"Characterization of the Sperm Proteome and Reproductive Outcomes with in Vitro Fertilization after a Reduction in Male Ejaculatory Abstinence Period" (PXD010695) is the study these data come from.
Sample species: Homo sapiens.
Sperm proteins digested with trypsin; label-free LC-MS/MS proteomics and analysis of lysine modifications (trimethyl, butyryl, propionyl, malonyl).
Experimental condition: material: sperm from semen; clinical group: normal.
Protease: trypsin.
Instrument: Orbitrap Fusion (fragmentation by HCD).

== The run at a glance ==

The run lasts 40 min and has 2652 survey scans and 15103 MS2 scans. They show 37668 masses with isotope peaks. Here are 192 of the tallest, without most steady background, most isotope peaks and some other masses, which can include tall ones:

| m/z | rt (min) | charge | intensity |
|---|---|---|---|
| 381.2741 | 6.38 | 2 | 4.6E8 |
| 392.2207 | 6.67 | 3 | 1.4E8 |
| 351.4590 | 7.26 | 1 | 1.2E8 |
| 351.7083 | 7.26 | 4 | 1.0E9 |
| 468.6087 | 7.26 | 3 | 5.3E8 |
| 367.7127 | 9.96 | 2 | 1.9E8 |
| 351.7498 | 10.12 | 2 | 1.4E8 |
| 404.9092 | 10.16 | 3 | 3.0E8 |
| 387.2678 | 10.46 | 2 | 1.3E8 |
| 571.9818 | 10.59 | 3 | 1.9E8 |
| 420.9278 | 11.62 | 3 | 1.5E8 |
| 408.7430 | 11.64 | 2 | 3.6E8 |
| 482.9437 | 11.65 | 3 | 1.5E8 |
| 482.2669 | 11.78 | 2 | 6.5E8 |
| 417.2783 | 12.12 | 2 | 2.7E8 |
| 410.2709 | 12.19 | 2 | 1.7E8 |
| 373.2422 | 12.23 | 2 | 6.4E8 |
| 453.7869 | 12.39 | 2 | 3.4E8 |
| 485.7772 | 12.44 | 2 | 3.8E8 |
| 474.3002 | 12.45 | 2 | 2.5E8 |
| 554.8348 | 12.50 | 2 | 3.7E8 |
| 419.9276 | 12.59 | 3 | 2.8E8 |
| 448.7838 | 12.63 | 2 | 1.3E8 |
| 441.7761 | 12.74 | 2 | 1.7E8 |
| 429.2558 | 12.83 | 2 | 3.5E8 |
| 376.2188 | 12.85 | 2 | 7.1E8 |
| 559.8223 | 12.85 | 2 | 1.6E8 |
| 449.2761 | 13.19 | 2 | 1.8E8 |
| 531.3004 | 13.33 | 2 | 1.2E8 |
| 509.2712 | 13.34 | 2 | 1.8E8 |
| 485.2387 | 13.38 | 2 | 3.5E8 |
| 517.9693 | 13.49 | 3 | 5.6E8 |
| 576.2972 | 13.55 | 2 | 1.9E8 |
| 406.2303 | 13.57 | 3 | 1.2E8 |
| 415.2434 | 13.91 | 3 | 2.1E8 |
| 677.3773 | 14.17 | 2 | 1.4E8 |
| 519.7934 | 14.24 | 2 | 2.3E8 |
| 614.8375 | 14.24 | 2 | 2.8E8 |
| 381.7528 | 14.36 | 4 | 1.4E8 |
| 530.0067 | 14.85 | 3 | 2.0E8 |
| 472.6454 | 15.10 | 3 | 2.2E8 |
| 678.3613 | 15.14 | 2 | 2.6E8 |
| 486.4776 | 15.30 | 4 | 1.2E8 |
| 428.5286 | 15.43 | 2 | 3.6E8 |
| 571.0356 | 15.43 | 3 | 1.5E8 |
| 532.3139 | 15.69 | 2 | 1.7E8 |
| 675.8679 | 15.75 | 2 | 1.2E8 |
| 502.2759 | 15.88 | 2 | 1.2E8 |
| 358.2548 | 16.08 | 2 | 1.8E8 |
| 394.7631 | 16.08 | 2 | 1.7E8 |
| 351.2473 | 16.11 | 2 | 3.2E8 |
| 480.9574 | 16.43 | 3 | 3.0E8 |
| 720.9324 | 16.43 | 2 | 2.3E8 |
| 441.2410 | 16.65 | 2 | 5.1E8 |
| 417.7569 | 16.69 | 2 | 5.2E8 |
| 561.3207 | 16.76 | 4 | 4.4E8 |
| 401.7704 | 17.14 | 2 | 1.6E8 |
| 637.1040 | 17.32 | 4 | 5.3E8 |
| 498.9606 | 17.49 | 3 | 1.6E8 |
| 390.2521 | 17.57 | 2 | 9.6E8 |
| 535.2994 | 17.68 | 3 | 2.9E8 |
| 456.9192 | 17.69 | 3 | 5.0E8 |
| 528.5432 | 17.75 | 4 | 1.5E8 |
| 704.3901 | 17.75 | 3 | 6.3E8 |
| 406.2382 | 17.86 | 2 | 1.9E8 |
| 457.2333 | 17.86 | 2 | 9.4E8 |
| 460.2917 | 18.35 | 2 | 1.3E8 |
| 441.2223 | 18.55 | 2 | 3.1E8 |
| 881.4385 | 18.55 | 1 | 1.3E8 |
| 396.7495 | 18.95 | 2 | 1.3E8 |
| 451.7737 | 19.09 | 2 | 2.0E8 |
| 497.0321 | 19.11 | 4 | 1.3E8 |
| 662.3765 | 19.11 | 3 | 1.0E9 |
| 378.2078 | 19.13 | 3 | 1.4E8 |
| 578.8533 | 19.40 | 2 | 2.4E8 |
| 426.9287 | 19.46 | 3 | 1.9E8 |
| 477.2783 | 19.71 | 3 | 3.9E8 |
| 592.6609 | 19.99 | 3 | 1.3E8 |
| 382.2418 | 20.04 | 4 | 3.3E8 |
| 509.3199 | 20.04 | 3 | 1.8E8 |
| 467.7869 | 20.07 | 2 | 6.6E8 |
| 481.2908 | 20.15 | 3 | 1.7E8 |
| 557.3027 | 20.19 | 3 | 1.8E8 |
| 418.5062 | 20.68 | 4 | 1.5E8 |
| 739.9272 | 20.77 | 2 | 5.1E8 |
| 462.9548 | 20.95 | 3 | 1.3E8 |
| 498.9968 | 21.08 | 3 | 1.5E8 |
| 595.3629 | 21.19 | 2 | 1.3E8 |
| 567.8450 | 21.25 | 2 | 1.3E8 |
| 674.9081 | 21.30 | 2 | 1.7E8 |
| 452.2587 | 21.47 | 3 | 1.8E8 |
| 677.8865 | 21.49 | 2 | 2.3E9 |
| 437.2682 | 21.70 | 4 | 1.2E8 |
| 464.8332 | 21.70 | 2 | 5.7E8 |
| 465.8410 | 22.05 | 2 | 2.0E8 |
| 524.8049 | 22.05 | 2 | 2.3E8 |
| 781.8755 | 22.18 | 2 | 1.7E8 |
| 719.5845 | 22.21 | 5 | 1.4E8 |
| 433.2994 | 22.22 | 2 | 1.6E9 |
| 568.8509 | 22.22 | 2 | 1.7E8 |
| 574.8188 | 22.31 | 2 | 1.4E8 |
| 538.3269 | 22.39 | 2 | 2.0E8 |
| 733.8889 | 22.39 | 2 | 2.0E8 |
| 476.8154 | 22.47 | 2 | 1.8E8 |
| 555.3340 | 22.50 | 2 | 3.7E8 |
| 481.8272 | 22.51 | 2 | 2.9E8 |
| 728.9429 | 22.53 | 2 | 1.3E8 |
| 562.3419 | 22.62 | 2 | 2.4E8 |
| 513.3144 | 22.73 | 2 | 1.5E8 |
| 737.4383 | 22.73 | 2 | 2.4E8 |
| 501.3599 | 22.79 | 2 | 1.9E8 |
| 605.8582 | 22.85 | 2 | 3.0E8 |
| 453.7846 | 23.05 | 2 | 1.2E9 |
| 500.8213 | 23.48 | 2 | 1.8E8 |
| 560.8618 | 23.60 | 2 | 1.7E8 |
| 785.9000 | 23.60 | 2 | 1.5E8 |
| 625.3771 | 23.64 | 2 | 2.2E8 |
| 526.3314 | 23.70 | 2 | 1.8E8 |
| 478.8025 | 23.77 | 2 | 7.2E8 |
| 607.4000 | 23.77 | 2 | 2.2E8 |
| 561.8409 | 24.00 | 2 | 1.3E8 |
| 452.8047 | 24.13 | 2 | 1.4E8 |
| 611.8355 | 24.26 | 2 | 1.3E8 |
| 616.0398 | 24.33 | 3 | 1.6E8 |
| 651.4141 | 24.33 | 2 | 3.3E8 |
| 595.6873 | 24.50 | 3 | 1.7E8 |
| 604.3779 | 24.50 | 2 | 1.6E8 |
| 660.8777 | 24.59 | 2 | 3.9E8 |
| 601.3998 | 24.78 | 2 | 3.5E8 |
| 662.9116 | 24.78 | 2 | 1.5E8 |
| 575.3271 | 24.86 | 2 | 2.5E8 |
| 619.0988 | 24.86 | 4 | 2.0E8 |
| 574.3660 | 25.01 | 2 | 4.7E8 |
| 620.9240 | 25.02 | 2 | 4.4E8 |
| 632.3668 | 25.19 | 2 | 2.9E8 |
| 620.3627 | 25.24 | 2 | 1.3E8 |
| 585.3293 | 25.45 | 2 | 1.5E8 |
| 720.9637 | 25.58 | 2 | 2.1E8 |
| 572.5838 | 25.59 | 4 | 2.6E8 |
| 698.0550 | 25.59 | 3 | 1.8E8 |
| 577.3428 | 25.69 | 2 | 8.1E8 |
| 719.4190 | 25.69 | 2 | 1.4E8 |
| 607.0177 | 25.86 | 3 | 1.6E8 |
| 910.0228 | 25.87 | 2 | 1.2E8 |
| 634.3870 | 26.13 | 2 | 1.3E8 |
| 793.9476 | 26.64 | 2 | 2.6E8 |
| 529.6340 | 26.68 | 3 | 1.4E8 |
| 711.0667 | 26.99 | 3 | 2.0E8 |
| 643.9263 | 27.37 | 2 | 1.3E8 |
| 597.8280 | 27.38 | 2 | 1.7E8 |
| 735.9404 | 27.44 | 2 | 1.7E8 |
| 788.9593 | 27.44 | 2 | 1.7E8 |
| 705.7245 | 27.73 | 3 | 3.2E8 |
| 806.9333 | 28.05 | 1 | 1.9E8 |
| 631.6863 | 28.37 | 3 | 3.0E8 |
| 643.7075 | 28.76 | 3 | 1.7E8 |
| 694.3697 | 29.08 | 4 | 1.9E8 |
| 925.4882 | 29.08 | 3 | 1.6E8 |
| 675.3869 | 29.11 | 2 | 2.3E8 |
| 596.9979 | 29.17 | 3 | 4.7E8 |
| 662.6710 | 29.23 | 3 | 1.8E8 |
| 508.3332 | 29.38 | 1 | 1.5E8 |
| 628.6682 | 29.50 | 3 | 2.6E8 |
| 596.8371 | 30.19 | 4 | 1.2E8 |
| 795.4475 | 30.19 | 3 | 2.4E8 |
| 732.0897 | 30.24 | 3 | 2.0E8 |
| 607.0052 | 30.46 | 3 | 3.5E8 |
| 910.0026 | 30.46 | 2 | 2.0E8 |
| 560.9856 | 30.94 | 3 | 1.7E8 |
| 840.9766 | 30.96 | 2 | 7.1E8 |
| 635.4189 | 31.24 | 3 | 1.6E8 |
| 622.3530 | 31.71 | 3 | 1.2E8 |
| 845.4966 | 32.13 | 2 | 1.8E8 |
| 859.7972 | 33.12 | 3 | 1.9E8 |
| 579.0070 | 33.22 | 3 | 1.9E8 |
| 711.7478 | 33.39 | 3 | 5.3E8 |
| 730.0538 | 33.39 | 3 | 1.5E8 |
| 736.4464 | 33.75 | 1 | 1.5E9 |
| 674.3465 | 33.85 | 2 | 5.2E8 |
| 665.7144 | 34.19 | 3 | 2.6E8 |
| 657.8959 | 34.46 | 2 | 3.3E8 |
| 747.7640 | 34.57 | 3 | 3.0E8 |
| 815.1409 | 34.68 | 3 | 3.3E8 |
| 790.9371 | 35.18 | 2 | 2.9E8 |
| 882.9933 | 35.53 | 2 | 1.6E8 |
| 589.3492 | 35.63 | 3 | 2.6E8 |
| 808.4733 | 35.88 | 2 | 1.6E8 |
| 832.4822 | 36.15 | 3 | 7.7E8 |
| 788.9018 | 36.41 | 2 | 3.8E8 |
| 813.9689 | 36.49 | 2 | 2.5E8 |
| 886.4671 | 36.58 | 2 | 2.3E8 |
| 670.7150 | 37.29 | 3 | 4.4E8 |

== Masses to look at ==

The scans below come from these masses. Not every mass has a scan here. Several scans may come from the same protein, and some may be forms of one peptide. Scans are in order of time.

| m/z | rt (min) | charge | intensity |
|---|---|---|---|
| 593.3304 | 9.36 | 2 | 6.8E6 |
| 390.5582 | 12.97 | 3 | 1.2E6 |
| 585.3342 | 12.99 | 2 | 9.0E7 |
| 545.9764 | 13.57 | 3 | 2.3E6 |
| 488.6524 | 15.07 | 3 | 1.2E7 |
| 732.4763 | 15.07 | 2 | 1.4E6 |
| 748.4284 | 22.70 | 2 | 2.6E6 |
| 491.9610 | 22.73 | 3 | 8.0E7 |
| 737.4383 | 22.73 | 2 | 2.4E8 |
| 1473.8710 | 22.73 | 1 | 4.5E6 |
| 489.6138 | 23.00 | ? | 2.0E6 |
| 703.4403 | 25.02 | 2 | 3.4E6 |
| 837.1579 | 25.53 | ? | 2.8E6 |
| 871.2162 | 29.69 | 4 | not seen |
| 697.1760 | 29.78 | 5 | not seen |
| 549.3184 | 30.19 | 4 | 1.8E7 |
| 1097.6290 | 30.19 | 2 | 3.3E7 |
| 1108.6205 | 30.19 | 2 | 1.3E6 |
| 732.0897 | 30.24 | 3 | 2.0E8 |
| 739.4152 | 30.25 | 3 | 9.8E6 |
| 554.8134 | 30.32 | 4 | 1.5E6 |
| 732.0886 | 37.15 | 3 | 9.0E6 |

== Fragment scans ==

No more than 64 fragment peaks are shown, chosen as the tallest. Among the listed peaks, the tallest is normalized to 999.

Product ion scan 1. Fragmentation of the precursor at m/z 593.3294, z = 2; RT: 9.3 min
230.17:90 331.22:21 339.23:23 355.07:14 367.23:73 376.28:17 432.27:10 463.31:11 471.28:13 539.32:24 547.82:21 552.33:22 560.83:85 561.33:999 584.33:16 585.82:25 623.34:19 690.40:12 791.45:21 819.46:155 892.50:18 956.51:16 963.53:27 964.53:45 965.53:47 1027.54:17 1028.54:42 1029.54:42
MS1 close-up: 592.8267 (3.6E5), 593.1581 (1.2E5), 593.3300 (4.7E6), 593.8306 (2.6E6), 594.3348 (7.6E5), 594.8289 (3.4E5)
Call: [TMT6plex]-TTSGM[Oxidation]SK[TMT6plex]
Confidence: 0.90
Competing matches: -
From: Calcium-binding tyrosine phosphorylation-regulated protein (CABYR, O75952)
What each peak is:
230.17 → whole tag
331.22 → b1
376.28 → y1
432.27 → b2
463.31 → y2
561.33 → p-64^2+
584.33 → p-18^2+
690.40 → y5-64
791.45 → y6-64

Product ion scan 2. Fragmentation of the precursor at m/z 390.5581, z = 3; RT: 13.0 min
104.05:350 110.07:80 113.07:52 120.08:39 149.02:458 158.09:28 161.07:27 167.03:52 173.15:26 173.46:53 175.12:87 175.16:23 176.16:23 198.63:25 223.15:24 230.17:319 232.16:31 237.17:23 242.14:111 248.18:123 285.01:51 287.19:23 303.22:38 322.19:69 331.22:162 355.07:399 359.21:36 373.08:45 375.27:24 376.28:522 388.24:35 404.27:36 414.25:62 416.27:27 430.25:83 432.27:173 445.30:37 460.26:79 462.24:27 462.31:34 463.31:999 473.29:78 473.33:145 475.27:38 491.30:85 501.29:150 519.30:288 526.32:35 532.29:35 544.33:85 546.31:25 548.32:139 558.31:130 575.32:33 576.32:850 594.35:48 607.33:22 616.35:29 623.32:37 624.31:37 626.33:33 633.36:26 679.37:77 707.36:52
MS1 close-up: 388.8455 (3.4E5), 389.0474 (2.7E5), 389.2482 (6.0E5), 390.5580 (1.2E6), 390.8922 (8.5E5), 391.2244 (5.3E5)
Relative to scan 1, this peptide measures about 15.99 Da lighter. Shared peaks include scan 1's b1, b2, y1 and y2.
Call: [TMT6plex]-TTSGMSK[TMT6plex]
Confidence: 0.98
Competing matches: -
From: Calcium-binding tyrosine phosphorylation-regulated protein (CABYR, O75952)
What each peak is:
104.05 → M immonium
223.15 → y2-18^2+
230.17 → whole tag
232.16 → y2^2+
303.22 → a1
331.22 → b1
376.28 → y1
404.27 → a2
414.25 → b2-18
432.27 → b2
445.30 → y2-18
463.31 → y2
491.30 → a3
501.29 → b3-18
519.30 → b3
548.32 → a4
558.31 → b4-18
576.32 → b4
594.35 → y3
633.36 → y4-18
679.37 → a5
707.36 → b5

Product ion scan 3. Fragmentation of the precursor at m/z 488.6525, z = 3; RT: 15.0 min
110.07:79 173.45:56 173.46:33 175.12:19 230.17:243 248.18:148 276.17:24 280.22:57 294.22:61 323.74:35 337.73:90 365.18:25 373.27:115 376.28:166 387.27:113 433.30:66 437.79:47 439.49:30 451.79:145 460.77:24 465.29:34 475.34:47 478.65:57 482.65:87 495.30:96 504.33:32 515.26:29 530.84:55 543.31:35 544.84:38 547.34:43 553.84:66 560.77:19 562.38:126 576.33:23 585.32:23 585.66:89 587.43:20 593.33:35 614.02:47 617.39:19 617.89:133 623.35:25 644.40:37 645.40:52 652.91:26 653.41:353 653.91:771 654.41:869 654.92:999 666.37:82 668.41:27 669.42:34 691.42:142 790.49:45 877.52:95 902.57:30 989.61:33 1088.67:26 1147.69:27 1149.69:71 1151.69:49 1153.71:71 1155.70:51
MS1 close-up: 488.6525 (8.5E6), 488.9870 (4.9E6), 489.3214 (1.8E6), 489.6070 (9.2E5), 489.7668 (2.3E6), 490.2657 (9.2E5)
Call: [TMT6plex]-K[TMT6plex]SVESVK[TMT6plex]
Confidence: 0.99
Competing matches: -
From: Calcium-binding tyrosine phosphorylation-regulated protein (CABYR, O75952)
What each peak is:
230.17 → whole tag
294.22 → b1^2+
337.73 → b2^2+
376.28 → y1
387.27 → b3^2+
451.79 → b4^2+
475.34 → y2
482.65 → p-18^3+
495.30 → b5^2+
544.84 → b6^2+
562.38 → y3
587.43 → b1
691.42 → y4
790.49 → y5
877.52 → y6
902.57 → b4
989.61 → b5
1088.67 → b6

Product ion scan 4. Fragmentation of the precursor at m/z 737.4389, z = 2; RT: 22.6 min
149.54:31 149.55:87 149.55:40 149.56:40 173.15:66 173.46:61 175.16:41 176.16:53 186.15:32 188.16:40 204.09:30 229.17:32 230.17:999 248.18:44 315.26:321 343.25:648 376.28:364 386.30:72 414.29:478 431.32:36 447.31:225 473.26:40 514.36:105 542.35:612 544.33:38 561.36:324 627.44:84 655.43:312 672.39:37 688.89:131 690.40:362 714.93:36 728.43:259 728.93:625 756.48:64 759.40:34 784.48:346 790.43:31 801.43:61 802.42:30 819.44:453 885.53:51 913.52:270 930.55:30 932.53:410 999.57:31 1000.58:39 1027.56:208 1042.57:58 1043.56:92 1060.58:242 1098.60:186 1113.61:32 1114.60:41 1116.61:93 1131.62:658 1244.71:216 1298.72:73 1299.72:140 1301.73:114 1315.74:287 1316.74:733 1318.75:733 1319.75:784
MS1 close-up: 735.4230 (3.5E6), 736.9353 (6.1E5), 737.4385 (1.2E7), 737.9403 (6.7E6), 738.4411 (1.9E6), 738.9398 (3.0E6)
Call: [TMT6plex]-LAQLEENAK[TMT6plex]
Confidence: 0.99
Competing matches: -
From: Calcium-binding tyrosine phosphorylation-regulated protein (CABYR, O75952)
What each peak is:
230.17 → whole tag
315.26 → a1
343.25 → b1
376.28 → y1
386.30 → a2
414.29 → b2
447.31 → y2
514.36 → a3
542.35 → b3
544.33 → y3-17
561.36 → y3
627.44 → a4
655.43 → b4
672.39 → y4-18
690.40 → y4
728.43 → p-18^2+
728.93 → p-17^2+
756.48 → a5
784.48 → b5
801.43 → y5-18
802.42 → y5-17
819.44 → y5
885.53 → a6
913.52 → b6
932.53 → y6
999.57 → a7
1000.58 → a7 iso1
1027.56 → b7
1042.57 → y7-18
1043.56 → y7-17
1060.58 → y7
1098.60 → b8
1113.61 → y8-18
1114.60 → y8-17
1131.62 → y8

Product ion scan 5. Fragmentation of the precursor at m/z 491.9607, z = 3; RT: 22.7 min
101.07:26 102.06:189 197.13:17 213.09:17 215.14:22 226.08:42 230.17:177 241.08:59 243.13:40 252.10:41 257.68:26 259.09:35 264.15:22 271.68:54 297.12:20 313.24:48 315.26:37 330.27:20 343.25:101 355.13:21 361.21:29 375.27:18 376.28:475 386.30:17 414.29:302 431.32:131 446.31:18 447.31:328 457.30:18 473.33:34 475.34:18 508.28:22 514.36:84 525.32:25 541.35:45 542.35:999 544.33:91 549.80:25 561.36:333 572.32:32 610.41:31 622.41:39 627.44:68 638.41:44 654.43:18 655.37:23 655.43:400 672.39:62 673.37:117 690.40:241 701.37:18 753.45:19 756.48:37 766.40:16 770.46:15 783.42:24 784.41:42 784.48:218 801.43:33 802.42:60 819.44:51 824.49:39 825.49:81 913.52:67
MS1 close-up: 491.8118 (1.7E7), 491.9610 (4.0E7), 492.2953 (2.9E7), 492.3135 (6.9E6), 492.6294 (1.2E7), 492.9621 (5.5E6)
The same neutral mass as scan 4, in a different charge state and at about the same time. Recurring here: scan 4's b4, b5, b6, y1, y2, y3, y4 and y5.
Call: [TMT6plex]-LAQLEENAK[TMT6plex]
Confidence: 0.99
Competing matches: -
From: Calcium-binding tyrosine phosphorylation-regulated protein (CABYR, O75952)
What each peak is:
101.07 → Q immonium
102.06 → E immonium
215.14 → int(LE-28)
230.17 → whole tag
241.08 → int(EE-18)
243.13 → int(LE)
259.09 → int(EE)
315.26 → a1
343.25 → b1
376.28 → y1
386.30 → a2
414.29 → b2
447.31 → y2
514.36 → a3
525.32 → b3-17
542.35 → b3
544.33 → y3-17
561.36 → y3
627.44 → a4
638.41 → b4-17
655.43 → b4
672.39 → y4-18
673.37 → y4-17
690.40 → y4
756.48 → a5
784.48 → b5
801.43 → y5-18
802.42 → y5-17
819.44 → y5
913.52 → b6

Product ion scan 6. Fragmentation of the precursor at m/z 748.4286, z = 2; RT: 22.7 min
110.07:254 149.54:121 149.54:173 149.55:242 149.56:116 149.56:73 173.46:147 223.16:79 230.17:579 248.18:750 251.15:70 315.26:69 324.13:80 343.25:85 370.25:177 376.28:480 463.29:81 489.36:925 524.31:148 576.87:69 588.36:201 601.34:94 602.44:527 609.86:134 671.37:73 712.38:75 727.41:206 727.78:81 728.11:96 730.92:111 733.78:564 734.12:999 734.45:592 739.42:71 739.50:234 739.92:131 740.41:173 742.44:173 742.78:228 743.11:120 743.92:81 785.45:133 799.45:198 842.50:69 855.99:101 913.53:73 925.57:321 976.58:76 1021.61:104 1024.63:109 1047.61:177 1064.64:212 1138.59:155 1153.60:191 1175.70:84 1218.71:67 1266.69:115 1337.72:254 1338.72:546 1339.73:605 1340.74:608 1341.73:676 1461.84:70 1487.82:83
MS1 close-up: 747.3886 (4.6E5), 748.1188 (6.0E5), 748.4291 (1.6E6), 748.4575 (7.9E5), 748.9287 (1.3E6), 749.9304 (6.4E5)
Call: none found

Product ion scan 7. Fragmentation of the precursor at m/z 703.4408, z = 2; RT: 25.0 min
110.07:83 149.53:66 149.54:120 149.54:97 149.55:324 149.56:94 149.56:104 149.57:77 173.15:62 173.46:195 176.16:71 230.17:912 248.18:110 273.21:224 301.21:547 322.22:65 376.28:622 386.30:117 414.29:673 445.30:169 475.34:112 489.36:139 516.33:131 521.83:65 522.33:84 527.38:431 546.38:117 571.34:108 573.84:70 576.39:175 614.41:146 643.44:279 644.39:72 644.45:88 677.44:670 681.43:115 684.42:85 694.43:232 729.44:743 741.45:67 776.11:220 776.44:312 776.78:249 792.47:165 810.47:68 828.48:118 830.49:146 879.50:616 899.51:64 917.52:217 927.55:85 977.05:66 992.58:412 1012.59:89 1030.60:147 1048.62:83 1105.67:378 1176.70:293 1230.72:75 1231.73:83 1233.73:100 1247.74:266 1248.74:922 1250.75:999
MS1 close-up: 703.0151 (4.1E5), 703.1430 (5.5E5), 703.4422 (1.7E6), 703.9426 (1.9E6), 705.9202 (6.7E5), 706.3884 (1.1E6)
Call: [TMT6plex]-ALLSDTSLK[TMT6plex]
Confidence: 0.99
Competing matches: -
From: Calcium-binding tyrosine phosphorylation-regulated protein (CABYR, O75952)
What each peak is:
230.17 → whole tag
273.21 → a1
301.21 → b1
376.28 → y1
386.30 → a2
414.29 → b2
489.36 → y2
527.38 → b3
576.39 → y3
614.41 → b4
677.44 → y4
694.43 → p-18^2+
729.44 → b5
792.47 → y5
830.49 → b6
879.50 → y6
899.51 → b7-18
917.52 → b7
992.58 → y7
1012.59 → b8-18
1030.60 → b8
1105.67 → y8

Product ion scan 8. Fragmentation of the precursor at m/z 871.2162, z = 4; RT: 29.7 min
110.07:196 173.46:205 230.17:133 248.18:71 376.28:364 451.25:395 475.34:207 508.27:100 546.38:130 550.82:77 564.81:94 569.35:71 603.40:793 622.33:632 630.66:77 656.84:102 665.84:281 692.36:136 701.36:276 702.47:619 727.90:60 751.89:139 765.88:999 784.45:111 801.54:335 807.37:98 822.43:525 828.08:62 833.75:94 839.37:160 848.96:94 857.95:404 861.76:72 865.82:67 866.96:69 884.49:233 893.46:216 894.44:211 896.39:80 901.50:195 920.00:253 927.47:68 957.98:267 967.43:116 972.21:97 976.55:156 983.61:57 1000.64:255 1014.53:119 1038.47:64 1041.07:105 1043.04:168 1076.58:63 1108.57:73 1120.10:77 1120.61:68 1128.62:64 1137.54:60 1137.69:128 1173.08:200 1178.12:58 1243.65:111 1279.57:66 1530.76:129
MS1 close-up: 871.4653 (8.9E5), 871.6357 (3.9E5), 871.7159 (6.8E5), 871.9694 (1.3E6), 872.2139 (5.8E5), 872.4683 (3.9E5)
Call: [TMT6plex]-RLEASDGGLDSAELAAELGMEHQAVVGAVK[TMT6plex]
Confidence: 0.99
Competing matches: -
From: Phenylalanine--tRNA ligase alpha subunit (FARSA, Q9Y285)
What each peak is:
110.07 → H immonium
230.17 → whole tag
376.28 → y1
451.25 → b6^2+
475.34 → y2
508.27 → b8^2+
546.38 → y3
564.81 → b9^2+
569.35 → y9^2+
603.40 → y4
622.33 → b10^2+
656.84 → b11-18^2+
665.84 → b11^2+
692.36 → b12-18^2+
701.36 → b12^2+
702.47 → y5
727.90 → y12^2+
765.88 → b13^2+
784.45 → y13^2+
801.54 → y6
822.43 → b14^2+
828.08 → b22^3+
848.96 → y14^2+
857.95 → b15^2+
866.96 → p-17^4+
884.49 → y15^2+
893.46 → b16^2+
894.44 → b24^3+
901.50 → b6
920.00 → y16^2+
927.47 → b25^3+
957.98 → b17^2+
976.55 → y17^2+
983.61 → y8-17
1000.64 → y8
1014.53 → b18^2+
1041.07 → y18^2+
1043.04 → b19^2+
1076.58 → y19^2+
1108.57 → b20^2+
1120.10 → y20^2+
1128.62 → b9
1137.69 → y9
1173.08 → b21^2+
1243.65 → b10
1530.76 → b13

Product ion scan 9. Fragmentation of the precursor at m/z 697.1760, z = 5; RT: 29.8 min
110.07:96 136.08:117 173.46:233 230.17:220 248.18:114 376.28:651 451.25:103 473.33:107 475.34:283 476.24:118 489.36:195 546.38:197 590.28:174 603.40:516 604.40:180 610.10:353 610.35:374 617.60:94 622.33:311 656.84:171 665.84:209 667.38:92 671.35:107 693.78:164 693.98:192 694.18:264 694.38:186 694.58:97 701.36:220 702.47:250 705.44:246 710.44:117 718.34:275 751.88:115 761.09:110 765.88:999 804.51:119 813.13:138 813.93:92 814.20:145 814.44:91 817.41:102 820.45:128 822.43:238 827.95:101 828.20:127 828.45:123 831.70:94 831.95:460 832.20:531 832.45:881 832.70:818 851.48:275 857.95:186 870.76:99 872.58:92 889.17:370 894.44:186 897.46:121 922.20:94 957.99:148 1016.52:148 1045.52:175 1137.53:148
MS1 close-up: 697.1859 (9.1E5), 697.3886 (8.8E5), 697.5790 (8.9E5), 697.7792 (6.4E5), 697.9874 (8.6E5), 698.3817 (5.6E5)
The same neutral mass as scan 8, in a different charge state and at about the same time. The peaks in common include scan 8's b15^2+, b17^2+, b24^3+, y1, y2, y3, y4 and y5.
Call: [TMT6plex]-RLEASDGGLDSAELAAELGMEHQAVVGAVK[TMT6plex]
Confidence: 0.99
Competing matches: -
From: Phenylalanine--tRNA ligase alpha subunit (FARSA, Q9Y285)
What each peak is:
110.07 → H immonium
230.17 → whole tag
376.28 → y1
451.25 → b6^2+
475.34 → y2
546.38 → y3
603.40 → y4
622.33 → b10^2+
656.84 → b11-18^2+
665.84 → b11^2+
694.38 → y18^3+
701.36 → b12^2+
702.47 → y5
765.88 → b13^2+
822.43 → b14^2+
857.95 → b15^2+
870.76 → b23^3+
872.58 → y7
894.44 → b24^3+
957.99 → b17^2+

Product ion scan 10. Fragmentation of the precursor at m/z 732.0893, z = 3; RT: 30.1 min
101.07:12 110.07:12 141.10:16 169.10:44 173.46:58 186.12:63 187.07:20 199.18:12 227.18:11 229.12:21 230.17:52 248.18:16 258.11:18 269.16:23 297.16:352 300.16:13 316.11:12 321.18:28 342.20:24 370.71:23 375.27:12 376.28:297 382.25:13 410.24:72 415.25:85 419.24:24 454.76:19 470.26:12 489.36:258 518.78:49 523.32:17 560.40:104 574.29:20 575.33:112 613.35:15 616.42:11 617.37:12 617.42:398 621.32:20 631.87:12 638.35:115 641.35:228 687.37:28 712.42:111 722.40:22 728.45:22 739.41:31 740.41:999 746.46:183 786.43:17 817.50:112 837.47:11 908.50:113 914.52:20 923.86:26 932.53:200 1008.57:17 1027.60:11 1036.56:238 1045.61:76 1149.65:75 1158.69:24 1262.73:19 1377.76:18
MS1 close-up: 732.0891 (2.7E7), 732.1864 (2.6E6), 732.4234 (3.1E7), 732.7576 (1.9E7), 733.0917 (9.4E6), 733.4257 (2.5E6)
Call: [TMT6plex]-GQPEVPAQLLDAEGAIK[TMT6plex]
Confidence: 0.99
Competing matches: -
From: Calcium-binding tyrosine phosphorylation-regulated protein (CABYR, O75952)
What each peak is:
101.07 → Q immonium
141.10 → int(PA-28)
169.10 → int(PA)
187.07 → int(DA)
199.18 → int(LL-28)
227.18 → int(LL)
229.12 → int(EV)
230.17 → whole tag
258.11 → int(AEG)
297.16 → int(PAQ)
300.16 → int(LDA)
316.11 → int(DAE)
342.20 → int(LLD)
376.28 → y1
410.24 → int(PAQL)
415.25 → b2
470.26 → int(QLLD)
489.36 → y2
523.32 → int(PAQLL)
560.40 → y3
613.35 → a4
617.42 → y4
638.35 → int(PAQLLD)
641.35 → b4
712.42 → a5
722.40 → b5-18
728.45 → y5-18
740.41 → b5
746.46 → y5
817.50 → y6
837.47 → b6
908.50 → b7
914.52 → y7-18
932.53 → y7
1008.57 → a8
1027.60 → y8-18
1036.56 → b8
1045.61 → y8
1149.65 → b9
1158.69 → y9
1262.73 → b10
1377.76 → b11

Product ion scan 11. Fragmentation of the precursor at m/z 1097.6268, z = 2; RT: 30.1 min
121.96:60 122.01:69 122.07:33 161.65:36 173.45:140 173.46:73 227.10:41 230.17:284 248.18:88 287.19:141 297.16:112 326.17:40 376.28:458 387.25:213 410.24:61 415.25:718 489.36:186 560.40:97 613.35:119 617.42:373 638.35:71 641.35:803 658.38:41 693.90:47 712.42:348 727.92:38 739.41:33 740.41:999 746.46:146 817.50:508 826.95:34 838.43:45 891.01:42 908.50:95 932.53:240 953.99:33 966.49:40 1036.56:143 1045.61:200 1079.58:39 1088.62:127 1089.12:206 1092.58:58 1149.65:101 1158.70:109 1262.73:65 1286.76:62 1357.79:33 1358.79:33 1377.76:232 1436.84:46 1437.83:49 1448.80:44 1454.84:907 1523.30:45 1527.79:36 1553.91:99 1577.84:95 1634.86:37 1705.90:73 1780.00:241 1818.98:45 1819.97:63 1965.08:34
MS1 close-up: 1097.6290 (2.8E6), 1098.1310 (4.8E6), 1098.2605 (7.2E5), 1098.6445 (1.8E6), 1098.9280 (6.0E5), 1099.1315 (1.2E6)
Same neutral mass as scan 10, in a different charge state and at about the same time. Shared peaks include scan 10's y2, y3, y4, y5, y6, y7, y8 and y9.
Call: [TMT6plex]-GQPEVPAQLLDAEGAIK[TMT6plex]
Confidence: 0.99
Competing matches: -
From: Calcium-binding tyrosine phosphorylation-regulated protein (CABYR, O75952)
What each peak is:
227.10 → int(PE)
230.17 → whole tag
287.19 → b1
297.16 → int(PAQ)
326.17 → int(PEV)
376.28 → y1
387.25 → a2
410.24 → int(PAQL)
415.25 → b2
489.36 → y2
560.40 → y3
613.35 → a4
617.42 → y4
638.35 → int(PAQLLD)
641.35 → b4
712.42 → a5
727.92 → y12^2+
740.41 → b5
746.46 → y5
817.50 → y6
908.50 → b7
932.53 → y7
1036.56 → b8
1045.61 → y8
1088.62 → p-18^2+
1089.12 → p-17^2+
1149.65 → b9
1158.70 → y9
1262.73 → b10
1286.76 → y10
1357.79 → y11
1358.79 → y11 iso1
1377.76 → b11
1436.84 → y12-18
1437.83 → y12-18 iso1
1448.80 → b12
1454.84 → y12
1553.91 → y13
1577.84 → b13
1634.86 → b14
1705.90 → b15
1780.00 → y15
1818.98 → b16

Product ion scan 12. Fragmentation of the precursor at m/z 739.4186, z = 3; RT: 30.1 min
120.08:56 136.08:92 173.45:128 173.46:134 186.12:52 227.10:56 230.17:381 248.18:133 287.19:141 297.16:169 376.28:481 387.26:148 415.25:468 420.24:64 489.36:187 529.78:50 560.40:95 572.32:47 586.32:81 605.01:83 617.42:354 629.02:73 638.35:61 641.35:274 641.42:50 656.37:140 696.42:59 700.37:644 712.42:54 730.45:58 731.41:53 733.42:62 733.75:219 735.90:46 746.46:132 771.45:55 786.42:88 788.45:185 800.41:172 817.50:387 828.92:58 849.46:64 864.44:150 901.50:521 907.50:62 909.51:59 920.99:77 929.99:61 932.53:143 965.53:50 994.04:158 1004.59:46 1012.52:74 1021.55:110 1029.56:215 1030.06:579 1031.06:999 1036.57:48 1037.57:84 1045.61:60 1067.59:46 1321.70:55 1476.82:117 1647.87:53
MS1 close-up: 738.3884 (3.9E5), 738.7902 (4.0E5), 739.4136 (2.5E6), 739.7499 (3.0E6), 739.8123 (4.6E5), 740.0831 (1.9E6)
Compared with scan 10, this peptide measures about 21.99 Da heavier. Shared peaks include scan 10's b4, b8, y1, y2, y3, y4, y5 and y6. Shifted by that mass: scan 10's y8 to 1067.59.
Call: [TMT6plex]-GQPEVPAQLLDAEGAIK[TMT6plex] + a sodium ion in place of a proton (+21.982 Da) (site open)
Confidence: 0.90
Competing matches: -
From: Calcium-binding tyrosine phosphorylation-regulated protein (CABYR, O75952)
What each peak is:
230.17 → whole tag
287.19 → b1
297.16 → int(PAQ)
376.28 → y1
387.26 → a2
415.25 → b2
489.36 → y2
560.40 → y3
617.42 → y4
641.35 → b4
733.42 → p-18^3+
733.75 → p-17^3+
746.46 → y5
788.45 → y13^2+
817.50 → y6
901.50 → y15^2+
965.53 → y16^2+
1036.57 → b8
1067.59 → y8
1476.82 → y12

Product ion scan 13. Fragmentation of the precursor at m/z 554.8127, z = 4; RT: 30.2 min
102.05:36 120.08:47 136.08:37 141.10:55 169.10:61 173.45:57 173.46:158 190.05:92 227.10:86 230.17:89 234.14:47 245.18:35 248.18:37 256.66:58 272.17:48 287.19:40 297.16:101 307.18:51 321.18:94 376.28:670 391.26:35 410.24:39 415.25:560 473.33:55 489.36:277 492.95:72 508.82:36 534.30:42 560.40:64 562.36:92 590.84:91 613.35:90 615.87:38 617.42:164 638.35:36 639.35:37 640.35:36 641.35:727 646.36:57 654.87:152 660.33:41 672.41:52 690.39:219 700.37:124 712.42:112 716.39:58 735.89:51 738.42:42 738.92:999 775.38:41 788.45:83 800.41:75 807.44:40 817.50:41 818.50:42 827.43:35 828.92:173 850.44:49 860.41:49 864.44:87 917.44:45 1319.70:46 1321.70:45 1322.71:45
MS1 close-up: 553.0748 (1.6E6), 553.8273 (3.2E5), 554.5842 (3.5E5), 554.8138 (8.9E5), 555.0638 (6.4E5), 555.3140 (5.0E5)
Same neutral mass as scan 12, in a different charge state and at about the same time. The peaks in common include scan 12's b2, b4, y1, y2, y3, y4, y6 and y13^2+.
Call: [TMT6plex]-GQPEVPAQLLDAEGAIK[TMT6plex] plus a sodium ion in place of a proton (+21.982 Da), site not determined
Confidence: 0.90
Competing matches: -
From: Calcium-binding tyrosine phosphorylation-regulated protein (CABYR, O75952)
What each peak is:
102.05 → E immonium
141.10 → int(PA-28)
169.10 → int(PA)
227.10 → int(PE)
230.17 → whole tag
245.18 → y2^2+
287.19 → b1
297.16 → int(PAQ)
376.28 → y1
410.24 → int(PAQL)
415.25 → b2
489.36 → y2
534.30 → y8^2+
560.40 → y3
590.84 → y9^2+
613.35 → a4
617.42 → y4
641.35 → b4
646.36 → y10-17^2+
654.87 → y10^2+
660.33 → int(PAQLLD[Cation:Na])
690.39 → y11^2+
738.92 → y12^2+
788.45 → y13^2+
817.50 → y6
818.50 → y6 iso1

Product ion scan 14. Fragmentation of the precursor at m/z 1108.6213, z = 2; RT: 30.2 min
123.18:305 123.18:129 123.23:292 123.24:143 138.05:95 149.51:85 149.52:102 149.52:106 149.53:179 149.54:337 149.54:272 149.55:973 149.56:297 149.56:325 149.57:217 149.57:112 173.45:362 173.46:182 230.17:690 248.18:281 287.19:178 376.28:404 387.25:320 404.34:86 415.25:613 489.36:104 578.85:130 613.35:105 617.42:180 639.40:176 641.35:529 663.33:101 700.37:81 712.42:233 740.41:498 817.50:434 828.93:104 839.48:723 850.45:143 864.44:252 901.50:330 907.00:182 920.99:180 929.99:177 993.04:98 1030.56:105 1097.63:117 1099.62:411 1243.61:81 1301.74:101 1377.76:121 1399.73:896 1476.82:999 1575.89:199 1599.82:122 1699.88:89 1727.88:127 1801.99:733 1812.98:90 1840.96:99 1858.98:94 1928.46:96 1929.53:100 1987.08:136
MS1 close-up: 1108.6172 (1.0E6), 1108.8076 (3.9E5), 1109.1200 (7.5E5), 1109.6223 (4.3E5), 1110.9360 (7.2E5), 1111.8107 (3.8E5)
Same neutral mass as scan 12, at another charge and at about the same time. Recurring here: that scan's b2, b4, y1, y2, y4, y6, y12 and y15^2+.
Call: [TMT6plex]-GQPEVPAQLLDAEGAIK[TMT6plex] with a sodium ion in place of a proton (+21.982 Da) (unlocalised)
Confidence: 0.90
Competing matches: -
From: Calcium-binding tyrosine phosphorylation-regulated protein (CABYR, O75952)
What each peak is:
230.17 → whole tag
287.19 → b1
376.28 → y1
387.25 → a2
415.25 → b2
489.36 → y2
613.35 → a4
617.42 → y4
641.35 → b4
712.42 → a5
740.41 → b5
817.50 → y6
901.50 → y15^2+
1099.62 → p-18^2+
1399.73 → b11
1476.82 → y12
1575.89 → y13
1599.82 → b13
1699.88 → a15
1727.88 → b15
1801.99 → y15
1812.98 → a16
1840.96 → b16

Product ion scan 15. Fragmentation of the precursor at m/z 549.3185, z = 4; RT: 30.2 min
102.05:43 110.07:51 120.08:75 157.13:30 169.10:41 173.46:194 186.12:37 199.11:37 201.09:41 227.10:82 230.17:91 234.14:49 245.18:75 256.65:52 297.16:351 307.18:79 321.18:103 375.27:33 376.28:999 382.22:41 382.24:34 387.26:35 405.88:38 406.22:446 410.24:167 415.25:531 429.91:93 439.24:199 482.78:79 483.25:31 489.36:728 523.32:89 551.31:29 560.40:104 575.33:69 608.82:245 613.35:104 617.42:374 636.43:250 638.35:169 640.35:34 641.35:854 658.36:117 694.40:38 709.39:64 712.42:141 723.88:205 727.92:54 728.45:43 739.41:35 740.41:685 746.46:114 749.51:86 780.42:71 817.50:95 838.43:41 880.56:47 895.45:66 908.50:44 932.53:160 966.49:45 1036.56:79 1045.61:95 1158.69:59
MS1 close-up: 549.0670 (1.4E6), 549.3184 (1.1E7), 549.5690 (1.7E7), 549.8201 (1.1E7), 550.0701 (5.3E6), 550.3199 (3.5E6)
Same neutral mass as scan 10, in a different charge state and at about the same time. Recurring here: that scan's y2, y3, y4, y5, y6, y7, y8 and y9.
Call: [TMT6plex]-GQPEVPAQLLDAEGAIK[TMT6plex]
Confidence: 0.99
Competing matches: -
From: Calcium-binding tyrosine phosphorylation-regulated protein (CABYR, O75952)
What each peak is:
102.05 → E immonium
169.10 → int(PA)
199.11 → int(PE-28)
201.09 → int(AE)
227.10 → int(PE)
230.17 → whole tag
245.18 → y2^2+
297.16 → int(PAQ)
376.28 → y1
387.26 → a2
410.24 → int(PAQL)
415.25 → b2
489.36 → y2
523.32 → int(PAQLL)
560.40 → y3
613.35 → a4
617.42 → y4
638.35 → int(PAQLLD)
641.35 → b4
712.42 → a5
727.92 → y12^2+
728.45 → y5-18
740.41 → b5
746.46 → y5
817.50 → y6
908.50 → b7
932.53 → y7
1036.56 → b8
1045.61 → y8
1158.69 → y9

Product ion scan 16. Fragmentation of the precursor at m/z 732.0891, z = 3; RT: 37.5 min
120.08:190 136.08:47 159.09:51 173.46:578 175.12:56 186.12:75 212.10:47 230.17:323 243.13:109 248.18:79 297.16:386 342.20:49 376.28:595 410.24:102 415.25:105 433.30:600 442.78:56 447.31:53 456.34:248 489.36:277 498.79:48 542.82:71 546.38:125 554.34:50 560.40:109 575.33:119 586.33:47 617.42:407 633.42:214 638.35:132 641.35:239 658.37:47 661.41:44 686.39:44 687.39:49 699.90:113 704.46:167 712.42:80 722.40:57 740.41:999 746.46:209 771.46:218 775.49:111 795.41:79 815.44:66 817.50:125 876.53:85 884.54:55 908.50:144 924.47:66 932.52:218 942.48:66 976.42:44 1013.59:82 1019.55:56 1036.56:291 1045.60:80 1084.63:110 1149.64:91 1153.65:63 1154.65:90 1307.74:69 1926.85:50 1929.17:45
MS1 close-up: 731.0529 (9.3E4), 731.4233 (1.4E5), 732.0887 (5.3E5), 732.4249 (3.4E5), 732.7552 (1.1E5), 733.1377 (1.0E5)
The same neutral mass as scan 15, at another charge, but 7 min later. Shared peaks include scan 15's b8, y1, y2, y3, y4, y5, y6 and y7.
Call: [TMT6plex]-GQPEVPAQLLDAEGAIK[TMT6plex]
Confidence: 0.99
Competing matches: -
From: Calcium-binding tyrosine phosphorylation-regulated protein (CABYR, O75952)
What each peak is:
230.17 → whole tag
297.16 → int(PAQ)
342.20 → int(LLD)
376.28 → y1
410.24 → int(PAQL)
415.25 → b2
489.36 → y2
560.40 → y3
617.42 → y4
638.35 → int(PAQLLD)
641.35 → b4
712.42 → a5
722.40 → b5-18
740.41 → b5
746.46 → y5
817.50 → y6
908.50 → b7
932.52 → y7
1036.56 → b8
1149.64 → b9

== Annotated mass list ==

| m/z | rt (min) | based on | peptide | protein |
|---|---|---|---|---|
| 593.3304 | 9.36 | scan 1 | [TMT6plex]-TTSGM[Oxidation]SK[TMT6plex] | CABYR |
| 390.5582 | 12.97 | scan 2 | [TMT6plex]-TTSGMSK[TMT6plex] | CABYR |
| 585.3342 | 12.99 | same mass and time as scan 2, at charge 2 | [TMT6plex]-TTSGMSK[TMT6plex] | CABYR |
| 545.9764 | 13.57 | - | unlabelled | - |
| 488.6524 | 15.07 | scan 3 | [TMT6plex]-K[TMT6plex]SVESVK[TMT6plex] | CABYR |
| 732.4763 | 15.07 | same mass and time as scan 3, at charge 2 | [TMT6plex]-K[TMT6plex]SVESVK[TMT6plex] | CABYR |
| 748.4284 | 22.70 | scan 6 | unlabelled | - |
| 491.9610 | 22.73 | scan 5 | [TMT6plex]-LAQLEENAK[TMT6plex] | CABYR |
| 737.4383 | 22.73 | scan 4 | [TMT6plex]-LAQLEENAK[TMT6plex] | CABYR |
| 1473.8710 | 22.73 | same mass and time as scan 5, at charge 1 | [TMT6plex]-LAQLEENAK[TMT6plex] | CABYR |
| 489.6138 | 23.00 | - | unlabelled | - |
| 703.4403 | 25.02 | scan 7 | [TMT6plex]-ALLSDTSLK[TMT6plex] | CABYR |
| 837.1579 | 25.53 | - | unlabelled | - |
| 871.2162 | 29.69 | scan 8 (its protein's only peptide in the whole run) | [TMT6plex]-RLEASDGGLDSAELAAELGMEHQAVVGAVK[TMT6plex] | FARSA (rests on one peptide) |
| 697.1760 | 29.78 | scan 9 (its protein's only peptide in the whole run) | [TMT6plex]-RLEASDGGLDSAELAAELGMEHQAVVGAVK[TMT6plex] | FARSA (rests on one peptide) |
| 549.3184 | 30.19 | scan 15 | [TMT6plex]-GQPEVPAQLLDAEGAIK[TMT6plex] | CABYR |
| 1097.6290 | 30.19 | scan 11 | [TMT6plex]-GQPEVPAQLLDAEGAIK[TMT6plex] | CABYR |
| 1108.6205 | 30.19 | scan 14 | [TMT6plex]-GQPEVPAQLLDAEGAIK[TMT6plex] plus a sodium ion in place of a proton (+21.982 Da), site not determined | CABYR |
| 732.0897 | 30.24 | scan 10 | [TMT6plex]-GQPEVPAQLLDAEGAIK[TMT6plex] | CABYR |
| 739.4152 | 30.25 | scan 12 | [TMT6plex]-GQPEVPAQLLDAEGAIK[TMT6plex] + a sodium ion in place of a proton (+21.982 Da) (site open) | CABYR |
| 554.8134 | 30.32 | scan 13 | [TMT6plex]-GQPEVPAQLLDAEGAIK[TMT6plex] with a sodium ion in place of a proton (+21.982 Da) (unlocalised) | CABYR |
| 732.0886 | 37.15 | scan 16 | [TMT6plex]-GQPEVPAQLLDAEGAIK[TMT6plex] | CABYR |

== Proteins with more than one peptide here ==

- Scans 1, 2, 3, 4, 5, 7, 10, 11, 12, 13, 14, 15 and 16: 5 peptides of Calcium-binding tyrosine phosphorylation-regulated protein (CABYR, O75952). These scans cover residues 351-373 and 385-410 of its 493 residues.